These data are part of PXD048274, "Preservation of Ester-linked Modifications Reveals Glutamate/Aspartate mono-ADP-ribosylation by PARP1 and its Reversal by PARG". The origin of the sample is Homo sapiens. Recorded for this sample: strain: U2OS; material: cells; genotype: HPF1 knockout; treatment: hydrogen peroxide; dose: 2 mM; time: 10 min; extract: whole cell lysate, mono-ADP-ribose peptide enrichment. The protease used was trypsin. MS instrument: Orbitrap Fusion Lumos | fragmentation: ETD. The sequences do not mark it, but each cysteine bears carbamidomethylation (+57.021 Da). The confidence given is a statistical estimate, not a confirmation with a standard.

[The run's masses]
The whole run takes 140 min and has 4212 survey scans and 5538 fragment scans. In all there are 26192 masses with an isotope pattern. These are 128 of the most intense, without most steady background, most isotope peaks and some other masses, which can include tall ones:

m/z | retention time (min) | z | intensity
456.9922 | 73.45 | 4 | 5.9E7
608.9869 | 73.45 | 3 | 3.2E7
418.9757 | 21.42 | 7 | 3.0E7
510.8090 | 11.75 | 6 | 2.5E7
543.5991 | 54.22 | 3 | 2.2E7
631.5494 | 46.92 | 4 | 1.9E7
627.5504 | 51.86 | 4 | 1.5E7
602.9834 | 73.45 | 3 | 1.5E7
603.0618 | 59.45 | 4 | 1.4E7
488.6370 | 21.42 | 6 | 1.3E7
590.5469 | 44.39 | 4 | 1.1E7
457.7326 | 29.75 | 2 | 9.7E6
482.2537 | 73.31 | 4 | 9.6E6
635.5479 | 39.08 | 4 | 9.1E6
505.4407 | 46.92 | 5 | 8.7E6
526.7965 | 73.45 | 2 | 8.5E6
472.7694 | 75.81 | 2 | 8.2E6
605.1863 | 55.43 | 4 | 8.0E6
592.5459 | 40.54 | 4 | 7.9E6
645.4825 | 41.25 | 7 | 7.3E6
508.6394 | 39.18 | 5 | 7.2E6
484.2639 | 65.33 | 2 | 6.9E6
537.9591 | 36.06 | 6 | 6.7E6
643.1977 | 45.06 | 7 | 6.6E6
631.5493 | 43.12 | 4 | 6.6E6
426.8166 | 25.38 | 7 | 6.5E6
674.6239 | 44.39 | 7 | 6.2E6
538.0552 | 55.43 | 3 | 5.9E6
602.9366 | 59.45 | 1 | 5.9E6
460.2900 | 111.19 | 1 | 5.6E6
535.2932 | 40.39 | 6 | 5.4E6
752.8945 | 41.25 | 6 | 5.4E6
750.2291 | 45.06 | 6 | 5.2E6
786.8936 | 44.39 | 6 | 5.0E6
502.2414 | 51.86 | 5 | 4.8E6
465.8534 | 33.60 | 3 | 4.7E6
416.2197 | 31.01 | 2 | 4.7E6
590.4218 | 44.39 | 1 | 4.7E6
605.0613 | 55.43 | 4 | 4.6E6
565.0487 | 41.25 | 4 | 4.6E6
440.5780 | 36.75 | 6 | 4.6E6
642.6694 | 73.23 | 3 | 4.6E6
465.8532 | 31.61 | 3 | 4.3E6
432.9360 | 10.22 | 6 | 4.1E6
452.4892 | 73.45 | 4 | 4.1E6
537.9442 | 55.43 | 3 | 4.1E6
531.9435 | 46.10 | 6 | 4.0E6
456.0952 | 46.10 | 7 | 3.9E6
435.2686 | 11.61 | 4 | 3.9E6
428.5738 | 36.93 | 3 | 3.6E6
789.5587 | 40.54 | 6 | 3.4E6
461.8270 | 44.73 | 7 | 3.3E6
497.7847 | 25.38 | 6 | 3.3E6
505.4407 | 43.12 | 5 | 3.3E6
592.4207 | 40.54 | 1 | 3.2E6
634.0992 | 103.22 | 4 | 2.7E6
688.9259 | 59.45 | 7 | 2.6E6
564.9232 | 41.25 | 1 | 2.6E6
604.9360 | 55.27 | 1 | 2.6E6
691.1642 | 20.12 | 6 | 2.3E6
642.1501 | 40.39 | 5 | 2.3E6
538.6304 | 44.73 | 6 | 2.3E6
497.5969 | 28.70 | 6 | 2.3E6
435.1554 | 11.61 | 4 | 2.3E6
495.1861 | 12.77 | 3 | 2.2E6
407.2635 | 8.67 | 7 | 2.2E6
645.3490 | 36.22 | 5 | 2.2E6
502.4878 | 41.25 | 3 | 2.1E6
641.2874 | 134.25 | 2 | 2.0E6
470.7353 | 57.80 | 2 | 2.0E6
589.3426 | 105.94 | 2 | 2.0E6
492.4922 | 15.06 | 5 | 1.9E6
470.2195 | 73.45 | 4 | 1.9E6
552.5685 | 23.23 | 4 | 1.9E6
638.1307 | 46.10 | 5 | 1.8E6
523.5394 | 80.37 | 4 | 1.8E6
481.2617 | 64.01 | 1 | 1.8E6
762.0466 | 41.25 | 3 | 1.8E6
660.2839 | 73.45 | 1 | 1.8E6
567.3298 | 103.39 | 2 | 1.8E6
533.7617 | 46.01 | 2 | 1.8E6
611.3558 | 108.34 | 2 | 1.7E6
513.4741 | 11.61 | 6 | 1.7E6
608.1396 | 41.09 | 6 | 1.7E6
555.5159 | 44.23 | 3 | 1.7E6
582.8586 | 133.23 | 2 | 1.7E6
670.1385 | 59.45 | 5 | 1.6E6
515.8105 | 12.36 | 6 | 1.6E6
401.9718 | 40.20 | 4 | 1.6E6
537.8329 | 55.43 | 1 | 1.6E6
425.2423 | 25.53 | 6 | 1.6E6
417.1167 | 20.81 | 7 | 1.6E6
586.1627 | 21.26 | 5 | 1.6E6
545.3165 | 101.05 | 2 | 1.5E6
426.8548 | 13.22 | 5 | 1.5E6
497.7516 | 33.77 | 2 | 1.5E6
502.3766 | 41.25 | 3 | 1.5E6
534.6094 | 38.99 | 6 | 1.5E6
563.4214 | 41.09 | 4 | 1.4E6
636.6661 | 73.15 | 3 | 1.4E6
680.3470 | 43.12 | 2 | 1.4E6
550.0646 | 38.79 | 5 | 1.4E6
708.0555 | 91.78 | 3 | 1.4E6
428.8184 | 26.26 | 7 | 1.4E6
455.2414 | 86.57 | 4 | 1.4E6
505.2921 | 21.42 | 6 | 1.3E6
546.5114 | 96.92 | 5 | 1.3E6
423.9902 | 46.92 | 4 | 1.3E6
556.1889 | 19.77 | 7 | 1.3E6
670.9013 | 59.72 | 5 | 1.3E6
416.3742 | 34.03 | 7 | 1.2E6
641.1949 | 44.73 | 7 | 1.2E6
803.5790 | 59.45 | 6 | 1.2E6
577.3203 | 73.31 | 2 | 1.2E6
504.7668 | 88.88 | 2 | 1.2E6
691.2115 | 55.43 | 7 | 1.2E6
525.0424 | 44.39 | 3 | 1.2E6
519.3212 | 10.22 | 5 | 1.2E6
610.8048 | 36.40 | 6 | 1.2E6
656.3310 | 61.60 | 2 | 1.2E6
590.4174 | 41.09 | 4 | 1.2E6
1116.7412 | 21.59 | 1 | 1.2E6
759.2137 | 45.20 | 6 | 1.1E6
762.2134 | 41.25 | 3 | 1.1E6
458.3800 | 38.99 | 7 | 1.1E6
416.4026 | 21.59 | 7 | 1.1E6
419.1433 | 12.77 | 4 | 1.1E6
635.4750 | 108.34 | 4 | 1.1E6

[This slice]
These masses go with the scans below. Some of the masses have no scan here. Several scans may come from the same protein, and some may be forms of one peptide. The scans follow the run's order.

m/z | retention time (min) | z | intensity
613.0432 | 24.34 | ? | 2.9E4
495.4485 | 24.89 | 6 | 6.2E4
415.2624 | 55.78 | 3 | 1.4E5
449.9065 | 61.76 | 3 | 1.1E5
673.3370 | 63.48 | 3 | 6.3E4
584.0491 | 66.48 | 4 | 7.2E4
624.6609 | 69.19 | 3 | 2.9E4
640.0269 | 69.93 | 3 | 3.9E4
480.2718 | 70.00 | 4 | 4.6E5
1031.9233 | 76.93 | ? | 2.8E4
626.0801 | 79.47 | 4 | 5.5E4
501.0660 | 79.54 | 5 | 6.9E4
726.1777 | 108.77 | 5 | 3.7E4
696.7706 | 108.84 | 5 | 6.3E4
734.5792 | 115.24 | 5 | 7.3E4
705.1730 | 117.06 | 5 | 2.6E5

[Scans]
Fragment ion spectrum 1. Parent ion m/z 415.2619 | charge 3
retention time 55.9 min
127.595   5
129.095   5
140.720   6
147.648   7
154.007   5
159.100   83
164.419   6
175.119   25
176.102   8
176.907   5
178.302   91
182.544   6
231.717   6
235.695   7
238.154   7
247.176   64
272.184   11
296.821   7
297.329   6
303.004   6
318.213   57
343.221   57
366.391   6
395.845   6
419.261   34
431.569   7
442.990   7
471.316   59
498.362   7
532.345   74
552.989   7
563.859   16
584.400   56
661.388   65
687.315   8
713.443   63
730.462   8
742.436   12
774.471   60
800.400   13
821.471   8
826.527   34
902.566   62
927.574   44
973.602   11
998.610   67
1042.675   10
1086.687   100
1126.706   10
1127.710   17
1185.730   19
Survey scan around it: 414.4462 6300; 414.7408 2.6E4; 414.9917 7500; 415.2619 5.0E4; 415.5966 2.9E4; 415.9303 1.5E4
Best candidate: TKATIELKALR
Confidence: high, 99%
Protein: SWI/SNF-related matrix-associated actin-dependent regulator of chromatin subfamily A member 4 (SMARCA4, P51532)
What each peak is:
ion	m/z
y1	175.119
z1	159.100
z2	272.184
z3	343.221
z4	471.316
z5	584.400
z6	713.443
z7	826.527
z8	927.574
z9	998.610
z10	1126.706
z10(2+)	563.859
c2	247.176
c3	318.213
c4	419.261
c5	532.345
c6	661.388
c7	774.471
c8	902.566
c9	973.602
c10	1086.687
z10+1	1127.710

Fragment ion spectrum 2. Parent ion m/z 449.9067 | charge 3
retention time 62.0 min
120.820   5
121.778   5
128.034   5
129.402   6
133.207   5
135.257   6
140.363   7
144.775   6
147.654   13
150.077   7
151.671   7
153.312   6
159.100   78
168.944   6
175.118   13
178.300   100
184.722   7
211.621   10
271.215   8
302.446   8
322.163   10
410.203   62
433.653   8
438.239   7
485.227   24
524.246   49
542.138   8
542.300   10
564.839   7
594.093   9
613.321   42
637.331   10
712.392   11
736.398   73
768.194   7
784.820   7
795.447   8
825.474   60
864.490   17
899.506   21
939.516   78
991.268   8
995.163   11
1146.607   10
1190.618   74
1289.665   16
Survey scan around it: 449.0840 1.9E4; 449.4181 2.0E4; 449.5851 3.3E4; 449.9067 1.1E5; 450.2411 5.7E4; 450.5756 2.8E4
Best candidate: TYQNLVKYYR
Confidence: high, 99%
Protein: PH-interacting protein (PHIP, Q8WWQ0)
What each peak is:
ion	m/z
y1	175.118
z1	159.100
z2	322.163
z3	485.227
z4	613.321
z5	712.392
z6	825.474
z7	939.516
c3	410.203
c4	524.246
c5	637.331
c6	736.398
c7	864.490
c9	1190.618

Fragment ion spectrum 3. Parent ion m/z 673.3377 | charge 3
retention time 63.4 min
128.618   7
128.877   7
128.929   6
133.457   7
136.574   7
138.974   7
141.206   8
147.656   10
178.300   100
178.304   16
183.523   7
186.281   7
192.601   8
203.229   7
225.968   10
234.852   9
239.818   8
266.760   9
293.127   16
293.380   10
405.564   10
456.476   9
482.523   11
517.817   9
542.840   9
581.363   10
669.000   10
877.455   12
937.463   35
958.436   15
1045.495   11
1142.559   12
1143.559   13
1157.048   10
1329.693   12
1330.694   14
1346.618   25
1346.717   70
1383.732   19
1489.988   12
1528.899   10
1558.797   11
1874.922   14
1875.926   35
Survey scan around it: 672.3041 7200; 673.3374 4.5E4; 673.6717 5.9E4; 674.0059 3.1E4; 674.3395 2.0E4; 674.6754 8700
Best candidate: QM[+15.9949]SGAQIKIANPVEGSTDR
Confidence: fairly high, 90%
Protein: Poly(rC)-binding protein 2 (PCBP2, Q15366)
What each peak is:
ion	m/z
y10	1045.495
z9	958.436
z11	1142.559
z13	1383.732
z18(2+)	937.463
c2	293.127
c8	877.455
z11+1	1143.559
z18+1	1874.922

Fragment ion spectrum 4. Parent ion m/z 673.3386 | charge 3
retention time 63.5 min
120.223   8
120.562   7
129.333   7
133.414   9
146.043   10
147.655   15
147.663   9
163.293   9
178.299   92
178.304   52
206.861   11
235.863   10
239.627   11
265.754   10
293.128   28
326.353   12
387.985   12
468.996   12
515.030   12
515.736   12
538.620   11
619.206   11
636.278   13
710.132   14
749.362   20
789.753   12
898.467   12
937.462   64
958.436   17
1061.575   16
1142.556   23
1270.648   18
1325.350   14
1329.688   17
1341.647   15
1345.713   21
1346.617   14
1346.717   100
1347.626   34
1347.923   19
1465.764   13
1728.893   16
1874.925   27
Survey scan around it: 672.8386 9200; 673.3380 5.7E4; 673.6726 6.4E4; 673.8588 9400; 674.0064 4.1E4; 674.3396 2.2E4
The same precursor as scan 3 and at about the same time. The peaks in common include that scan's c2, z9, z11 and z18(2+).
Best candidate: QM[+15.9949]SGAQIKIANPVEGSTDR
Confidence: fairly high, 90%
Protein: Poly(rC)-binding protein 2 (PCBP2, Q15366)
What each peak is:
ion	m/z
z9	958.436
z11	1142.556
z12	1270.648
z18(2+)	937.462
c2	293.128
c6	636.278
c7	749.362
c10	1061.575
z18+1	1874.925

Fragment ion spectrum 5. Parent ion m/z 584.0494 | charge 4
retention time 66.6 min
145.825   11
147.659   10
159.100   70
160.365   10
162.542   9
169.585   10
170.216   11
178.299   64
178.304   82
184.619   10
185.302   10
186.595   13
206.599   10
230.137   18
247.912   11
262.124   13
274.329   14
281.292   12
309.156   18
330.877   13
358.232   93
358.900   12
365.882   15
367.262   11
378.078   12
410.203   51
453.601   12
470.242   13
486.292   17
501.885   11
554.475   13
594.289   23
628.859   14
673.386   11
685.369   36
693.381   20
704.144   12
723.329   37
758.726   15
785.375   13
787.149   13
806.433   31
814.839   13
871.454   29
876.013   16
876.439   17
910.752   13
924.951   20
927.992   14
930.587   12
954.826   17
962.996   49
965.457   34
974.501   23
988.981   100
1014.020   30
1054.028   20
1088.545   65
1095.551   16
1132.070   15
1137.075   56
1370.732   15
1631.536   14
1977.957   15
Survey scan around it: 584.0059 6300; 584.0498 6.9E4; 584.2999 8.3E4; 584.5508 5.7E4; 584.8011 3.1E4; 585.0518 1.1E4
Best candidate: QYTSPEEIDAQLQAEKQKAR
Confidence: fairly high, 90%
Protein: 28 kDa heat- and acid-stable phosphoprotein (PDAP1, Q13442)
What each peak is:
ion	m/z
z1	159.100
z2	230.137
z3	358.232
z4	486.292
z12(2+)	685.369
z14(2+)	806.433
z17(2+)	962.996
c2	309.156
c3	410.203
c5	594.289
c6	723.329
c8	965.457
c16(2+)	924.951
c17(2+)	988.981
c19(2+)	1088.545
z12+1	1370.732

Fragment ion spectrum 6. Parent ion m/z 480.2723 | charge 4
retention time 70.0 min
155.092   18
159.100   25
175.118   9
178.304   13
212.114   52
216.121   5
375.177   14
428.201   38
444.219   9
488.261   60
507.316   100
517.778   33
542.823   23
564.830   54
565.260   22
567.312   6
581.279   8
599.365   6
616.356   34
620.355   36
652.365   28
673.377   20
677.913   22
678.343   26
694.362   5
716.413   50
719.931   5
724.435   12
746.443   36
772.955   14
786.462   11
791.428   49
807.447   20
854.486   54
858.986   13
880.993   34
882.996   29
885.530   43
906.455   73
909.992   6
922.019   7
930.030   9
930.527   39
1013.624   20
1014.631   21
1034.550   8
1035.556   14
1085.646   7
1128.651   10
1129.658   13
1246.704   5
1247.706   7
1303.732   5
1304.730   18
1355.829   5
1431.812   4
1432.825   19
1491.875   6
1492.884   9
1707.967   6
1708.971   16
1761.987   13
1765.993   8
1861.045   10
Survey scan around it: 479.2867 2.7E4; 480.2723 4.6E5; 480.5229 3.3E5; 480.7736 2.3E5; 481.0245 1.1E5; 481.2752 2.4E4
Best candidate: HGYIKGIVKDIIHDPGR
Confidence: high, 99%
Protein: Large ribosomal subunit protein uL2 (RPL8, P62917)
What each peak is:
ion	m/z
y1	175.118
y4	444.219
y5	581.279
y6	694.362
y7	807.447
z1	159.100
z2	216.121
z4	428.201
z5	565.260
z6	678.343
z7	791.428
z8	906.455
z9	1034.550
z9(2+)	517.778
z10(2+)	567.312
z11	1246.704
z12	1303.732
z12(2+)	652.365
z13	1431.812
z13(2+)	716.413
z14(2+)	772.955
z15	1707.967
z15(2+)	854.486
z16(2+)	882.996
c1	155.092
c2	212.114
c3	375.177
c4	488.261
c5	616.356
c6	673.377
c7	786.462
c8	885.530
c9	1013.624
c9(2+)	507.316
c10	1128.651
c10(2+)	564.830
c12(2+)	677.913
c13	1491.875
c13(2+)	746.443
c16(2+)	880.993
z9+1	1035.556
z11+1	1247.706
z12+1	1304.730
z13+1	1432.825
z15+1	1708.971
z16+1	1765.993
c9 isotope	1014.631
c10 isotope	1129.658
c13 isotope	1492.884

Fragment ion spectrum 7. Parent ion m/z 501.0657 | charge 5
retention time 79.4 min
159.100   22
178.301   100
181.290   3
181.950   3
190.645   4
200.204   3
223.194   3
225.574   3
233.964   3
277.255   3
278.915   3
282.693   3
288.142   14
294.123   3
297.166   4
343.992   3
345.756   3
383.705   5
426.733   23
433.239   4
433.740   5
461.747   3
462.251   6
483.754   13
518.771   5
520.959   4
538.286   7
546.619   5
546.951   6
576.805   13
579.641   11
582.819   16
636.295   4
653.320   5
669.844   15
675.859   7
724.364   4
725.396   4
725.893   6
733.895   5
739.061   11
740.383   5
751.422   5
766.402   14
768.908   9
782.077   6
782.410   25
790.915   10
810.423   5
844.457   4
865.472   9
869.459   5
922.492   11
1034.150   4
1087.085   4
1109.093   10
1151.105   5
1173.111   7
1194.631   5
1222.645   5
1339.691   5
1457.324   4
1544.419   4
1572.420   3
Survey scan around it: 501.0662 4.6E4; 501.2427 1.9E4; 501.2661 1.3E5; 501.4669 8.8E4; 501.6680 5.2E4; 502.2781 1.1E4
Best candidate: HAACPVLVGNKWVSNKWLHER
Confidence: high, 99%
Protein: Prolyl 4-hydroxylase subunit alpha-1 (P4HA1, P13674)
What each peak is:
ion	m/z
y5	740.383
z1	159.100
z2	288.142
z4	538.286
z5	724.364
z6(2+)	426.733
z7(2+)	483.754
z9(2+)	576.805
z10(2+)	669.844
z11(2+)	733.895
z12(2+)	790.915
z13(3+)	546.619
z14(3+)	579.641
c3	297.166
c6	653.320
c7	766.402
c7(2+)	383.705
c8	865.472
c8(2+)	433.239
c9	922.492
c9(2+)	461.747
c10(2+)	518.771
c11(2+)	582.819
c12(2+)	675.859
c13(2+)	725.396
c14(2+)	768.908
c19(3+)	739.061
c20(3+)	782.077
z10+1	1339.691
z13(3+) isotope	546.951
c13(2+) isotope	725.893

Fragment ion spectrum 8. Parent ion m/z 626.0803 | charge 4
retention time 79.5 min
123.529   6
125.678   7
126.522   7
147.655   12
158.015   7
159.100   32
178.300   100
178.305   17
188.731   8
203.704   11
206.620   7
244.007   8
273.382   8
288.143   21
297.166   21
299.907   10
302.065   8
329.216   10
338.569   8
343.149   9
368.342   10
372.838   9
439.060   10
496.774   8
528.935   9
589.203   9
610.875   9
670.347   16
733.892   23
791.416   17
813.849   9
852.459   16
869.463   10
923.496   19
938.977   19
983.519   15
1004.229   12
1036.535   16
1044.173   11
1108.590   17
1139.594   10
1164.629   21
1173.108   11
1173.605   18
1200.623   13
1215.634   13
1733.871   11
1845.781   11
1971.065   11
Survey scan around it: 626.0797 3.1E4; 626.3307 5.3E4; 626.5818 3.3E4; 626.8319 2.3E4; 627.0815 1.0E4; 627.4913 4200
The same neutral mass as scan 7, at another charge and at about the same time. The peaks in common include scan 7's c3, z1, z2 and z11(2+).
Best candidate: HAACPVLVGNKWVSNKWLHER
Confidence: fairly high, 90%
Protein: Prolyl 4-hydroxylase subunit alpha-1 (P4HA1, P13674)
What each peak is:
ion	m/z
z1	159.100
z2	288.143
z6	852.459
z11(2+)	733.892
c3	297.166
c10	1036.535
c11	1164.629

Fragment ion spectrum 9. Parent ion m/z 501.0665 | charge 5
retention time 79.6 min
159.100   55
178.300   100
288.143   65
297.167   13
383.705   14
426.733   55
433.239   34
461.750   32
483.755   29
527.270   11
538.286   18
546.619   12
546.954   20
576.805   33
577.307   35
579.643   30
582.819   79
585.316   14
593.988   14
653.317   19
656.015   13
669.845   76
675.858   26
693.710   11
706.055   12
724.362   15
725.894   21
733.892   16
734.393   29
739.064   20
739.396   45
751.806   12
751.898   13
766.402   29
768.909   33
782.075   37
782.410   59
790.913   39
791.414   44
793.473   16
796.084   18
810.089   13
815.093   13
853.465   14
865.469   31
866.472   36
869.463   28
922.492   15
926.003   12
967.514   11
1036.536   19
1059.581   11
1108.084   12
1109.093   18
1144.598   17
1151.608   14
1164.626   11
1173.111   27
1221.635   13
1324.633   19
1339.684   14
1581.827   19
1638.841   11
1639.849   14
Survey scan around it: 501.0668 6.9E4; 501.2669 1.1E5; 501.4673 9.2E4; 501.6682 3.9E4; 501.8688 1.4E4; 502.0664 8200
Same precursor as scan 7 and at about the same time. Recurring here: that scan's z6(2+), z7(2+), z9(2+), z10(2+), z11(2+), z12(2+), z13(3+) and z14(3+).
Best candidate: HAACPVLVGNKWVSNKWLHER
Confidence: high, 99%
Protein: Prolyl 4-hydroxylase subunit alpha-1 (P4HA1, P13674)
What each peak is:
ion	m/z
z1	159.100
z2	288.143
z4	538.286
z5	724.362
z6(2+)	426.733
z7(2+)	483.755
z8(2+)	527.270
z9(2+)	576.805
z10(2+)	669.845
z11(2+)	733.892
z12(2+)	790.913
z13(3+)	546.619
z14(3+)	579.643
c3	297.167
c6	653.317
c7	766.402
c7(2+)	383.705
c8	865.469
c8(2+)	433.239
c9	922.492
c9(2+)	461.750
c10	1036.536
c11	1164.626
c11(2+)	582.819
c12(2+)	675.858
c14(2+)	768.909
c19(2+)	1108.084
c19(3+)	739.064
c20(3+)	782.075
z6+1	853.465
z7+1	967.514
z10+1	1339.684
z12+1	1581.827
z13+1	1638.841
z13(3+) isotope	546.954
z9(2+) isotope	577.307
z11(2+) isotope	734.393
c19(3+) isotope	739.396
c20(3+) isotope	782.410
z12(2+) isotope	791.414
z13+1 isotope	1639.849

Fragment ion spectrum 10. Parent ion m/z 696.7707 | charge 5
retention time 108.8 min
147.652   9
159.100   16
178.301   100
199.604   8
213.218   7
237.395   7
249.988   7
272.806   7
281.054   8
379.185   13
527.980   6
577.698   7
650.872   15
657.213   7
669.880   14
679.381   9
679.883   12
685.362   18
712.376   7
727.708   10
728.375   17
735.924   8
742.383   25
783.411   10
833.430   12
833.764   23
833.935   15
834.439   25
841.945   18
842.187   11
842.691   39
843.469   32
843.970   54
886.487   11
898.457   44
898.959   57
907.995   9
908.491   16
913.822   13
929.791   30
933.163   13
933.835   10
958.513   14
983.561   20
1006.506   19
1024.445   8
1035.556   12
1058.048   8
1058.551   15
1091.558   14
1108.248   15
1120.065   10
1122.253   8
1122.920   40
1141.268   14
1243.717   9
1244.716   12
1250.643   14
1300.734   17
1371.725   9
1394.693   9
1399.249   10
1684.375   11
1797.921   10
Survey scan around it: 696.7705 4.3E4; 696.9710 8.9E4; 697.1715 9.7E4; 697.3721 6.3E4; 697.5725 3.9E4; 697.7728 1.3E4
Best candidate: VEADRPGKLFIGGLNTETNEKALEAVFGKYGR
Confidence: fairly high, 90%
Protein: RNA-binding motif protein, X chromosome (RBMX, P38159)
What each peak is:
ion	m/z
z1	159.100
z3	379.185
z14(2+)	783.411
z15(2+)	833.935
z16(2+)	898.457
z20(3+)	727.708
z23(3+)	833.430
z25(3+)	913.822
z31(3+)	1122.253
c6	685.362
c7	742.383
c9	983.561
c11	1243.717
c12	1300.734
c12(2+)	650.872
c13(2+)	679.381
c14(2+)	735.924
c16(2+)	843.469
c17(2+)	907.995
c18(2+)	958.513
c31(3+)	1108.248
z6+1	712.376
c13(2+) isotope	679.883
z23(3+) isotope	833.764
z15(2+) isotope	834.439
c16(2+) isotope	843.970
z16(2+) isotope	898.959
c17(2+) isotope	908.491
c11 isotope	1244.716

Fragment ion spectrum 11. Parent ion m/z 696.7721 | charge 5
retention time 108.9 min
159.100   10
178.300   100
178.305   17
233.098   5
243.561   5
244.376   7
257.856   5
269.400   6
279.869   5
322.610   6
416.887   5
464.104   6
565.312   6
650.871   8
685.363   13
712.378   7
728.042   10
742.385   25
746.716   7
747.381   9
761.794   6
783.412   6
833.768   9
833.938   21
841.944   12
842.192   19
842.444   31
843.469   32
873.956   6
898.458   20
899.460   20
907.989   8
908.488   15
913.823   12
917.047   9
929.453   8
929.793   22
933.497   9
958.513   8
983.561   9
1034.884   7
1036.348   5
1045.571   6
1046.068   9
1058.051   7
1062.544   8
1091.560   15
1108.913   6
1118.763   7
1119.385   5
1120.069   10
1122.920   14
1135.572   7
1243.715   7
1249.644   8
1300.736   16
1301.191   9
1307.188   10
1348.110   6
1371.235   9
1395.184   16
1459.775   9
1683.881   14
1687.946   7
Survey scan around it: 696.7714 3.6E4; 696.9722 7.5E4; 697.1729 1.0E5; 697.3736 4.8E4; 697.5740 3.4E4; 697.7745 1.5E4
Same precursor as scan 10 and at about the same time. Recurring here: scan 10's c16(2+), c17(2+), c18(2+), z1, z14(2+), z15(2+), z16(2+) and z25(3+).
Best candidate: VEADRPGKLFIGGLNTETNEKALEAVFGKYGR
Confidence: fairly high, 90%
Protein: RNA-binding motif protein, X chromosome (RBMX, P38159)
What each peak is:
ion	m/z
z1	159.100
z14(2+)	783.412
z15(2+)	833.938
z16(2+)	898.458
z19(2+)	1062.544
z21(3+)	746.716
z23(2+)	1249.644
z25(3+)	913.823
c6	685.363
c7	742.385
c9	983.561
c11	1243.715
c12	1300.736
c12(2+)	650.871
c16(2+)	843.469
c17(2+)	907.989
c18(2+)	958.513
c29(3+)	1034.884
z5+1	565.312
z6+1	712.378
c17(2+) isotope	908.488

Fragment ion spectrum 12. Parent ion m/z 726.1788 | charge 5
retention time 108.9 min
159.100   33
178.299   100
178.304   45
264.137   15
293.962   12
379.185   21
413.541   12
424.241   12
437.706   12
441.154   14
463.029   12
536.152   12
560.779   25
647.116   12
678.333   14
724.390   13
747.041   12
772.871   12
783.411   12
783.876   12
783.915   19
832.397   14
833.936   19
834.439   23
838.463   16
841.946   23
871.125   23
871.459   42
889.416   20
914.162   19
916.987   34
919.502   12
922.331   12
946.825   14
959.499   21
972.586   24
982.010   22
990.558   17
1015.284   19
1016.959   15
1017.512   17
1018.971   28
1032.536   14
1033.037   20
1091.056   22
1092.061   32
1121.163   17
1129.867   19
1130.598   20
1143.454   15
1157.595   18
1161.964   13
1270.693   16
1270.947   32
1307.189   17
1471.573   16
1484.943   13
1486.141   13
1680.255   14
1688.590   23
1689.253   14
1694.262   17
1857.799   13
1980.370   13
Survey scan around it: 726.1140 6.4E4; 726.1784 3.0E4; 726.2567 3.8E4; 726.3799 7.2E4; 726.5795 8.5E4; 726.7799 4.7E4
Relative to scan 11, the neutral mass is about 147.03 Da heavier. Shared peaks include scan 11's z1, z14(2+) and z15(2+). Moved by the same mass, divided by the ion's charge: that scan's c6 to 832.397 (c7 here), c7 to 889.416 (c8 here), c9 to 1130.598 (c10 here), c12(2+) to 724.390 (c13(2+) here), c16(2+) to 916.987 (c17(2+) here).
Best candidate: M[+15.9949]VEADRPGKLFIGGLNTETNEKALEAVFGKYGR
Confidence: fairly high, 85%
Protein: RNA-binding motif protein, X chromosome (RBMX, P38159)
What each peak is:
ion	m/z
z1	159.100
z3	379.185
z14(2+)	783.411
z15(2+)	833.936
z20(2+)	1091.056
z24(3+)	871.125
c2	264.137
c7	832.397
c8	889.416
c9	1017.512
c10	1130.598
c13(2+)	724.390
c17(2+)	916.987
z14(2+) isotope	783.915
z15(2+) isotope	834.439
z24(3+) isotope	871.459

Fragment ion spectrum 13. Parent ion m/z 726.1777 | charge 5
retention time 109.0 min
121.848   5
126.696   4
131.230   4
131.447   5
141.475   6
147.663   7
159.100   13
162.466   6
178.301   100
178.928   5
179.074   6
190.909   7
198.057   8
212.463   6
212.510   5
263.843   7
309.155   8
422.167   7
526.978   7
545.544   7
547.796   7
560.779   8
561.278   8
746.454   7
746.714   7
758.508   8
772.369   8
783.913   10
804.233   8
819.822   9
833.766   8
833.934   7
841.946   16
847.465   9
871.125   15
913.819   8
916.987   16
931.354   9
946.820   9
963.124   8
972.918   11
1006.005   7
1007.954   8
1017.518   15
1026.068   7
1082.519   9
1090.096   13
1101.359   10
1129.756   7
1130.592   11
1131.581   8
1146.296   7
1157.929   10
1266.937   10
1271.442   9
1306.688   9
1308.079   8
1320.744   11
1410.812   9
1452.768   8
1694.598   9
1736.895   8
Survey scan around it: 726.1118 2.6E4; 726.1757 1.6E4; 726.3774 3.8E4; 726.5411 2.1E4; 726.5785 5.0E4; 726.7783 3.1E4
The same precursor as scan 12 and at about the same time. Shared peaks include scan 12's c9, c10, c17(2+), z1, z15(2+) and z24(3+).
Best candidate: M[+15.9949]VEADRPGKLFIGGLNTETNEKALEAVFGKYGR
Confidence: medium, 80%
Competing matches: MVEADRP[+15.9949]GKLFIGGLNTETNEKALEAVFGKYGR, very low, 5%
These differ only in where the modification sits.
Protein: RNA-binding motif protein, X chromosome (RBMX, P38159)
What each peak is, taking the likeliest candidate:
ion	m/z
z1	159.100
z15(2+)	833.934
z18(2+)	1006.005
z21(3+)	746.714
z24(3+)	871.125
z25(3+)	913.819
c9	1017.518
c10	1130.592
c17(2+)	916.987

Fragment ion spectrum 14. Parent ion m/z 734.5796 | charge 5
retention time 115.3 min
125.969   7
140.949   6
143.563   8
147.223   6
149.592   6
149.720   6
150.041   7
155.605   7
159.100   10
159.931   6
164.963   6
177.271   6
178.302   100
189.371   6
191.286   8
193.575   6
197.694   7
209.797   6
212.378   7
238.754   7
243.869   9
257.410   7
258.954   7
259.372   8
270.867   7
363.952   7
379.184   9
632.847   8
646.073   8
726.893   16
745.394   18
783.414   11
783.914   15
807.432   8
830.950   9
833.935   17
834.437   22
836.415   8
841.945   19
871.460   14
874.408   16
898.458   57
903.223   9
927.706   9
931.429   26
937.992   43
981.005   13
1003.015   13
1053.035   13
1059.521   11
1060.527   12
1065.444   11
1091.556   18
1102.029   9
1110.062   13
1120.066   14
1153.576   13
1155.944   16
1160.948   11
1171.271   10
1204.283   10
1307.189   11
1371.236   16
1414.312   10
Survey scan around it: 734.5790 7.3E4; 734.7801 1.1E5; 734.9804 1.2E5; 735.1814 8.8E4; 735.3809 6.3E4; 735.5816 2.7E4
Relative to scan 12, the neutral mass is about 42.00 Da heavier. Recurring here: scan 12's z1, z3, z14(2+) and z15(2+). Shifted by that mass, divided by the ion's charge: scan 12's c7 to 874.408, c8 to 931.429, c9 to 1059.521, c13(2+) to 745.394, c17(2+) to 937.992.
Best candidate: [+42.0106]-M[+15.9949]VEADRPGKLFIGGLNTETNEKALEAVFGKYGR
Confidence: fairly high, 85%
Competing matches: [+42.0106]-MVEADRP[+15.9949]GKLFIGGLNTETNEKALEAVFGKYGR, very low, 5%
These differ only in where the modification sits.
Protein: RNA-binding motif protein, X chromosome (RBMX, P38159)
What each peak is, taking the likeliest candidate:
ion	m/z
z1	159.100
z3	379.184
z14(2+)	783.414
z15(2+)	833.935
z16(2+)	898.458
c7	874.408
c8	931.429
c9	1059.521
c13(2+)	745.394
c17(2+)	937.992
c19(2+)	1053.035
c20(2+)	1110.062
c32(3+)	1171.271
z14(2+) isotope	783.914
z15(2+) isotope	834.437
c9 isotope	1060.527

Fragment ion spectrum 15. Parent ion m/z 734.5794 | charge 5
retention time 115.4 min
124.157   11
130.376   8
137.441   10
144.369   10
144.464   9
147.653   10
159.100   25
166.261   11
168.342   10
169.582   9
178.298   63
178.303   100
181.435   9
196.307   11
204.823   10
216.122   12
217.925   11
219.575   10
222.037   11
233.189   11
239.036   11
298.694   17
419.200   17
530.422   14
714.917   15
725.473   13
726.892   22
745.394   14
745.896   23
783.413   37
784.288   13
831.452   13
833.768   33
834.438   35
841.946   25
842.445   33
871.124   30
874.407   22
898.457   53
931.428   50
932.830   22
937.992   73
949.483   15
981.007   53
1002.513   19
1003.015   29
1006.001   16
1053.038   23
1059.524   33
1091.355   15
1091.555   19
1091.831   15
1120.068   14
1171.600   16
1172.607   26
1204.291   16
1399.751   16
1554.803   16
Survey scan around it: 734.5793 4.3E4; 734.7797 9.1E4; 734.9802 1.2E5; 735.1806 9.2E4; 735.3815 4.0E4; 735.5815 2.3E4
Same precursor as scan 14 and at about the same time. Recurring here: scan 14's c8, c9, c13(2+), c17(2+), c19(2+), z1, z14(2+) and z16(2+).
Best candidate: [+42.0106]-M[+15.9949]VEADRPGKLFIGGLNTETNEKALEAVFGKYGR
Confidence: low, 55%
Competing matches: [+42.0106]-MVEADRP[+15.9949]GKLFIGGLNTETNEKALEAVFGKYGR, very low, 30%
These differ only in where the modification sits.
Protein: RNA-binding motif protein, X chromosome (RBMX, P38159)
What each peak is, taking the likeliest candidate:
ion	m/z
z1	159.100
z2	216.122
z14(2+)	783.413
z16(2+)	898.457
z18(2+)	1006.001
z24(3+)	871.124
z26(3+)	932.830
c7	874.407
c8	931.428
c9	1059.524
c10	1172.607
c13(2+)	745.394
c17(2+)	937.992
c18(2+)	1002.513
c19(2+)	1053.038
c10-1	1171.600
c13(2+) isotope	745.896
c18(2+) isotope	1003.015

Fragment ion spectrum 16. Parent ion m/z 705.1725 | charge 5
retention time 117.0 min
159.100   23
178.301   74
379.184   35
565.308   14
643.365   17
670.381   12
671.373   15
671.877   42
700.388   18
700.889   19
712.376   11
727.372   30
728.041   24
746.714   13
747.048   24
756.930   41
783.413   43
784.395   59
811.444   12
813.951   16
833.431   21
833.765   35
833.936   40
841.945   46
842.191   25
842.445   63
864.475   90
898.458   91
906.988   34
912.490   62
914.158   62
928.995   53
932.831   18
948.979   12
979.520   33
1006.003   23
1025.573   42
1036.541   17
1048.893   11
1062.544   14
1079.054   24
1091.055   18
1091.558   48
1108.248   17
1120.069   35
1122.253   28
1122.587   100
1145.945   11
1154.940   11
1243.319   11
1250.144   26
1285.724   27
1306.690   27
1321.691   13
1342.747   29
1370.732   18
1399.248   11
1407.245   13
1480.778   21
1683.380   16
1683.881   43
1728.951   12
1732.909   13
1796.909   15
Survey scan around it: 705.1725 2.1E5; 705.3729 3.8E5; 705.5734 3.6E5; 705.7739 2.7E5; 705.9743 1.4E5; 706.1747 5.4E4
Against scan 11, this peptide measures about 42.00 Da heavier. The peaks in common include scan 11's z1, z14(2+), z15(2+), z16(2+), z19(2+) and z21(3+). Shifted by that mass: that scan's c6 to 727.372, c7 to 784.395, c9 to 1025.573, c11 to 1285.724, c12 to 1342.747.
Best candidate: [+42.0106]-VEADRPGKLFIGGLNTETNEKALEAVFGKYGR
Confidence: high, 99%
Protein: RNA-binding motif protein, X chromosome (RBMX, P38159)
What each peak is:
ion	m/z
z1	159.100
z3	379.184
z14(2+)	783.413
z15(2+)	833.936
z16(2+)	898.458
z17(2+)	948.979
z18(2+)	1006.003
z19(2+)	1062.544
z20(2+)	1091.055
z21(3+)	746.714
z23(3+)	833.431
z26(3+)	932.831
c6	727.372
c7	784.395
c8	912.490
c9	1025.573
c11	1285.724
c11(2+)	643.365
c12	1342.747
c12(2+)	671.877
c13(2+)	700.388
c14(2+)	756.930
c15(2+)	813.951
c16(2+)	864.475
c17(2+)	928.995
c18(2+)	979.520
c19(2+)	1036.541
c24(2+)	1321.691
c29(3+)	1048.893
c31(3+)	1122.253
z5+1	565.308
z6+1	712.376
z7+1	811.444
z16+1	1796.909
c13(2+) isotope	700.889
z21(3+) isotope	747.048
z23(3+) isotope	833.765
c31(3+) isotope	1122.587

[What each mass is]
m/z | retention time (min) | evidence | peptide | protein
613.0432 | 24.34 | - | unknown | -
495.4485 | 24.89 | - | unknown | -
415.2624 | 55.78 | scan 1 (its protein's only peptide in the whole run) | TKATIELKALR | SMARCA4 (rests on one peptide)
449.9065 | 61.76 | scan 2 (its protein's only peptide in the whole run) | TYQNLVKYYR | PHIP (rests on one peptide)
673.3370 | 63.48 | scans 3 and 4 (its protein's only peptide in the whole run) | QM[+15.9949]SGAQIKIANPVEGSTDR | PCBP2 (rests on one peptide)
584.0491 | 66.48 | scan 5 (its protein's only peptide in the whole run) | QYTSPEEIDAQLQAEKQKAR | PDAP1 (rests on one peptide)
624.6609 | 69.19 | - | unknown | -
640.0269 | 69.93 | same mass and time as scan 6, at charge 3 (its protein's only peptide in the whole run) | HGYIKGIVKDIIHDPGR | RPL8 (rests on one peptide)
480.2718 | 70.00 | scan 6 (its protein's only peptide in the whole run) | HGYIKGIVKDIIHDPGR | RPL8 (rests on one peptide)
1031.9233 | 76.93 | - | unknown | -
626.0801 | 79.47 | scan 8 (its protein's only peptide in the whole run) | HAACPVLVGNKWVSNKWLHER | P4HA1 (rests on one peptide)
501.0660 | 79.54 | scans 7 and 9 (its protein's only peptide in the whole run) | HAACPVLVGNKWVSNKWLHER | P4HA1 (rests on one peptide)
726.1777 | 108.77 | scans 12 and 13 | M[+15.9949]VEADRPGKLFIGGLNTETNEKALEAVFGKYGR | RBMX
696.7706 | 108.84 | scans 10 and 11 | VEADRPGKLFIGGLNTETNEKALEAVFGKYGR | RBMX
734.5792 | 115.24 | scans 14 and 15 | [+42.0106]-M[+15.9949]VEADRPGKLFIGGLNTETNEKALEAVFGKYGR (site uncertain) | RBMX
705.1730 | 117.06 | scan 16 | [+42.0106]-VEADRPGKLFIGGLNTETNEKALEAVFGKYGR | RBMX

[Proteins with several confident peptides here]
- Scans 10, 11, 12, 13, 14, 15 and 16: 2 peptides of RNA-binding motif protein, X chromosome (RBMX, P38159). These scans cover residues 1-33 of its 391 residues.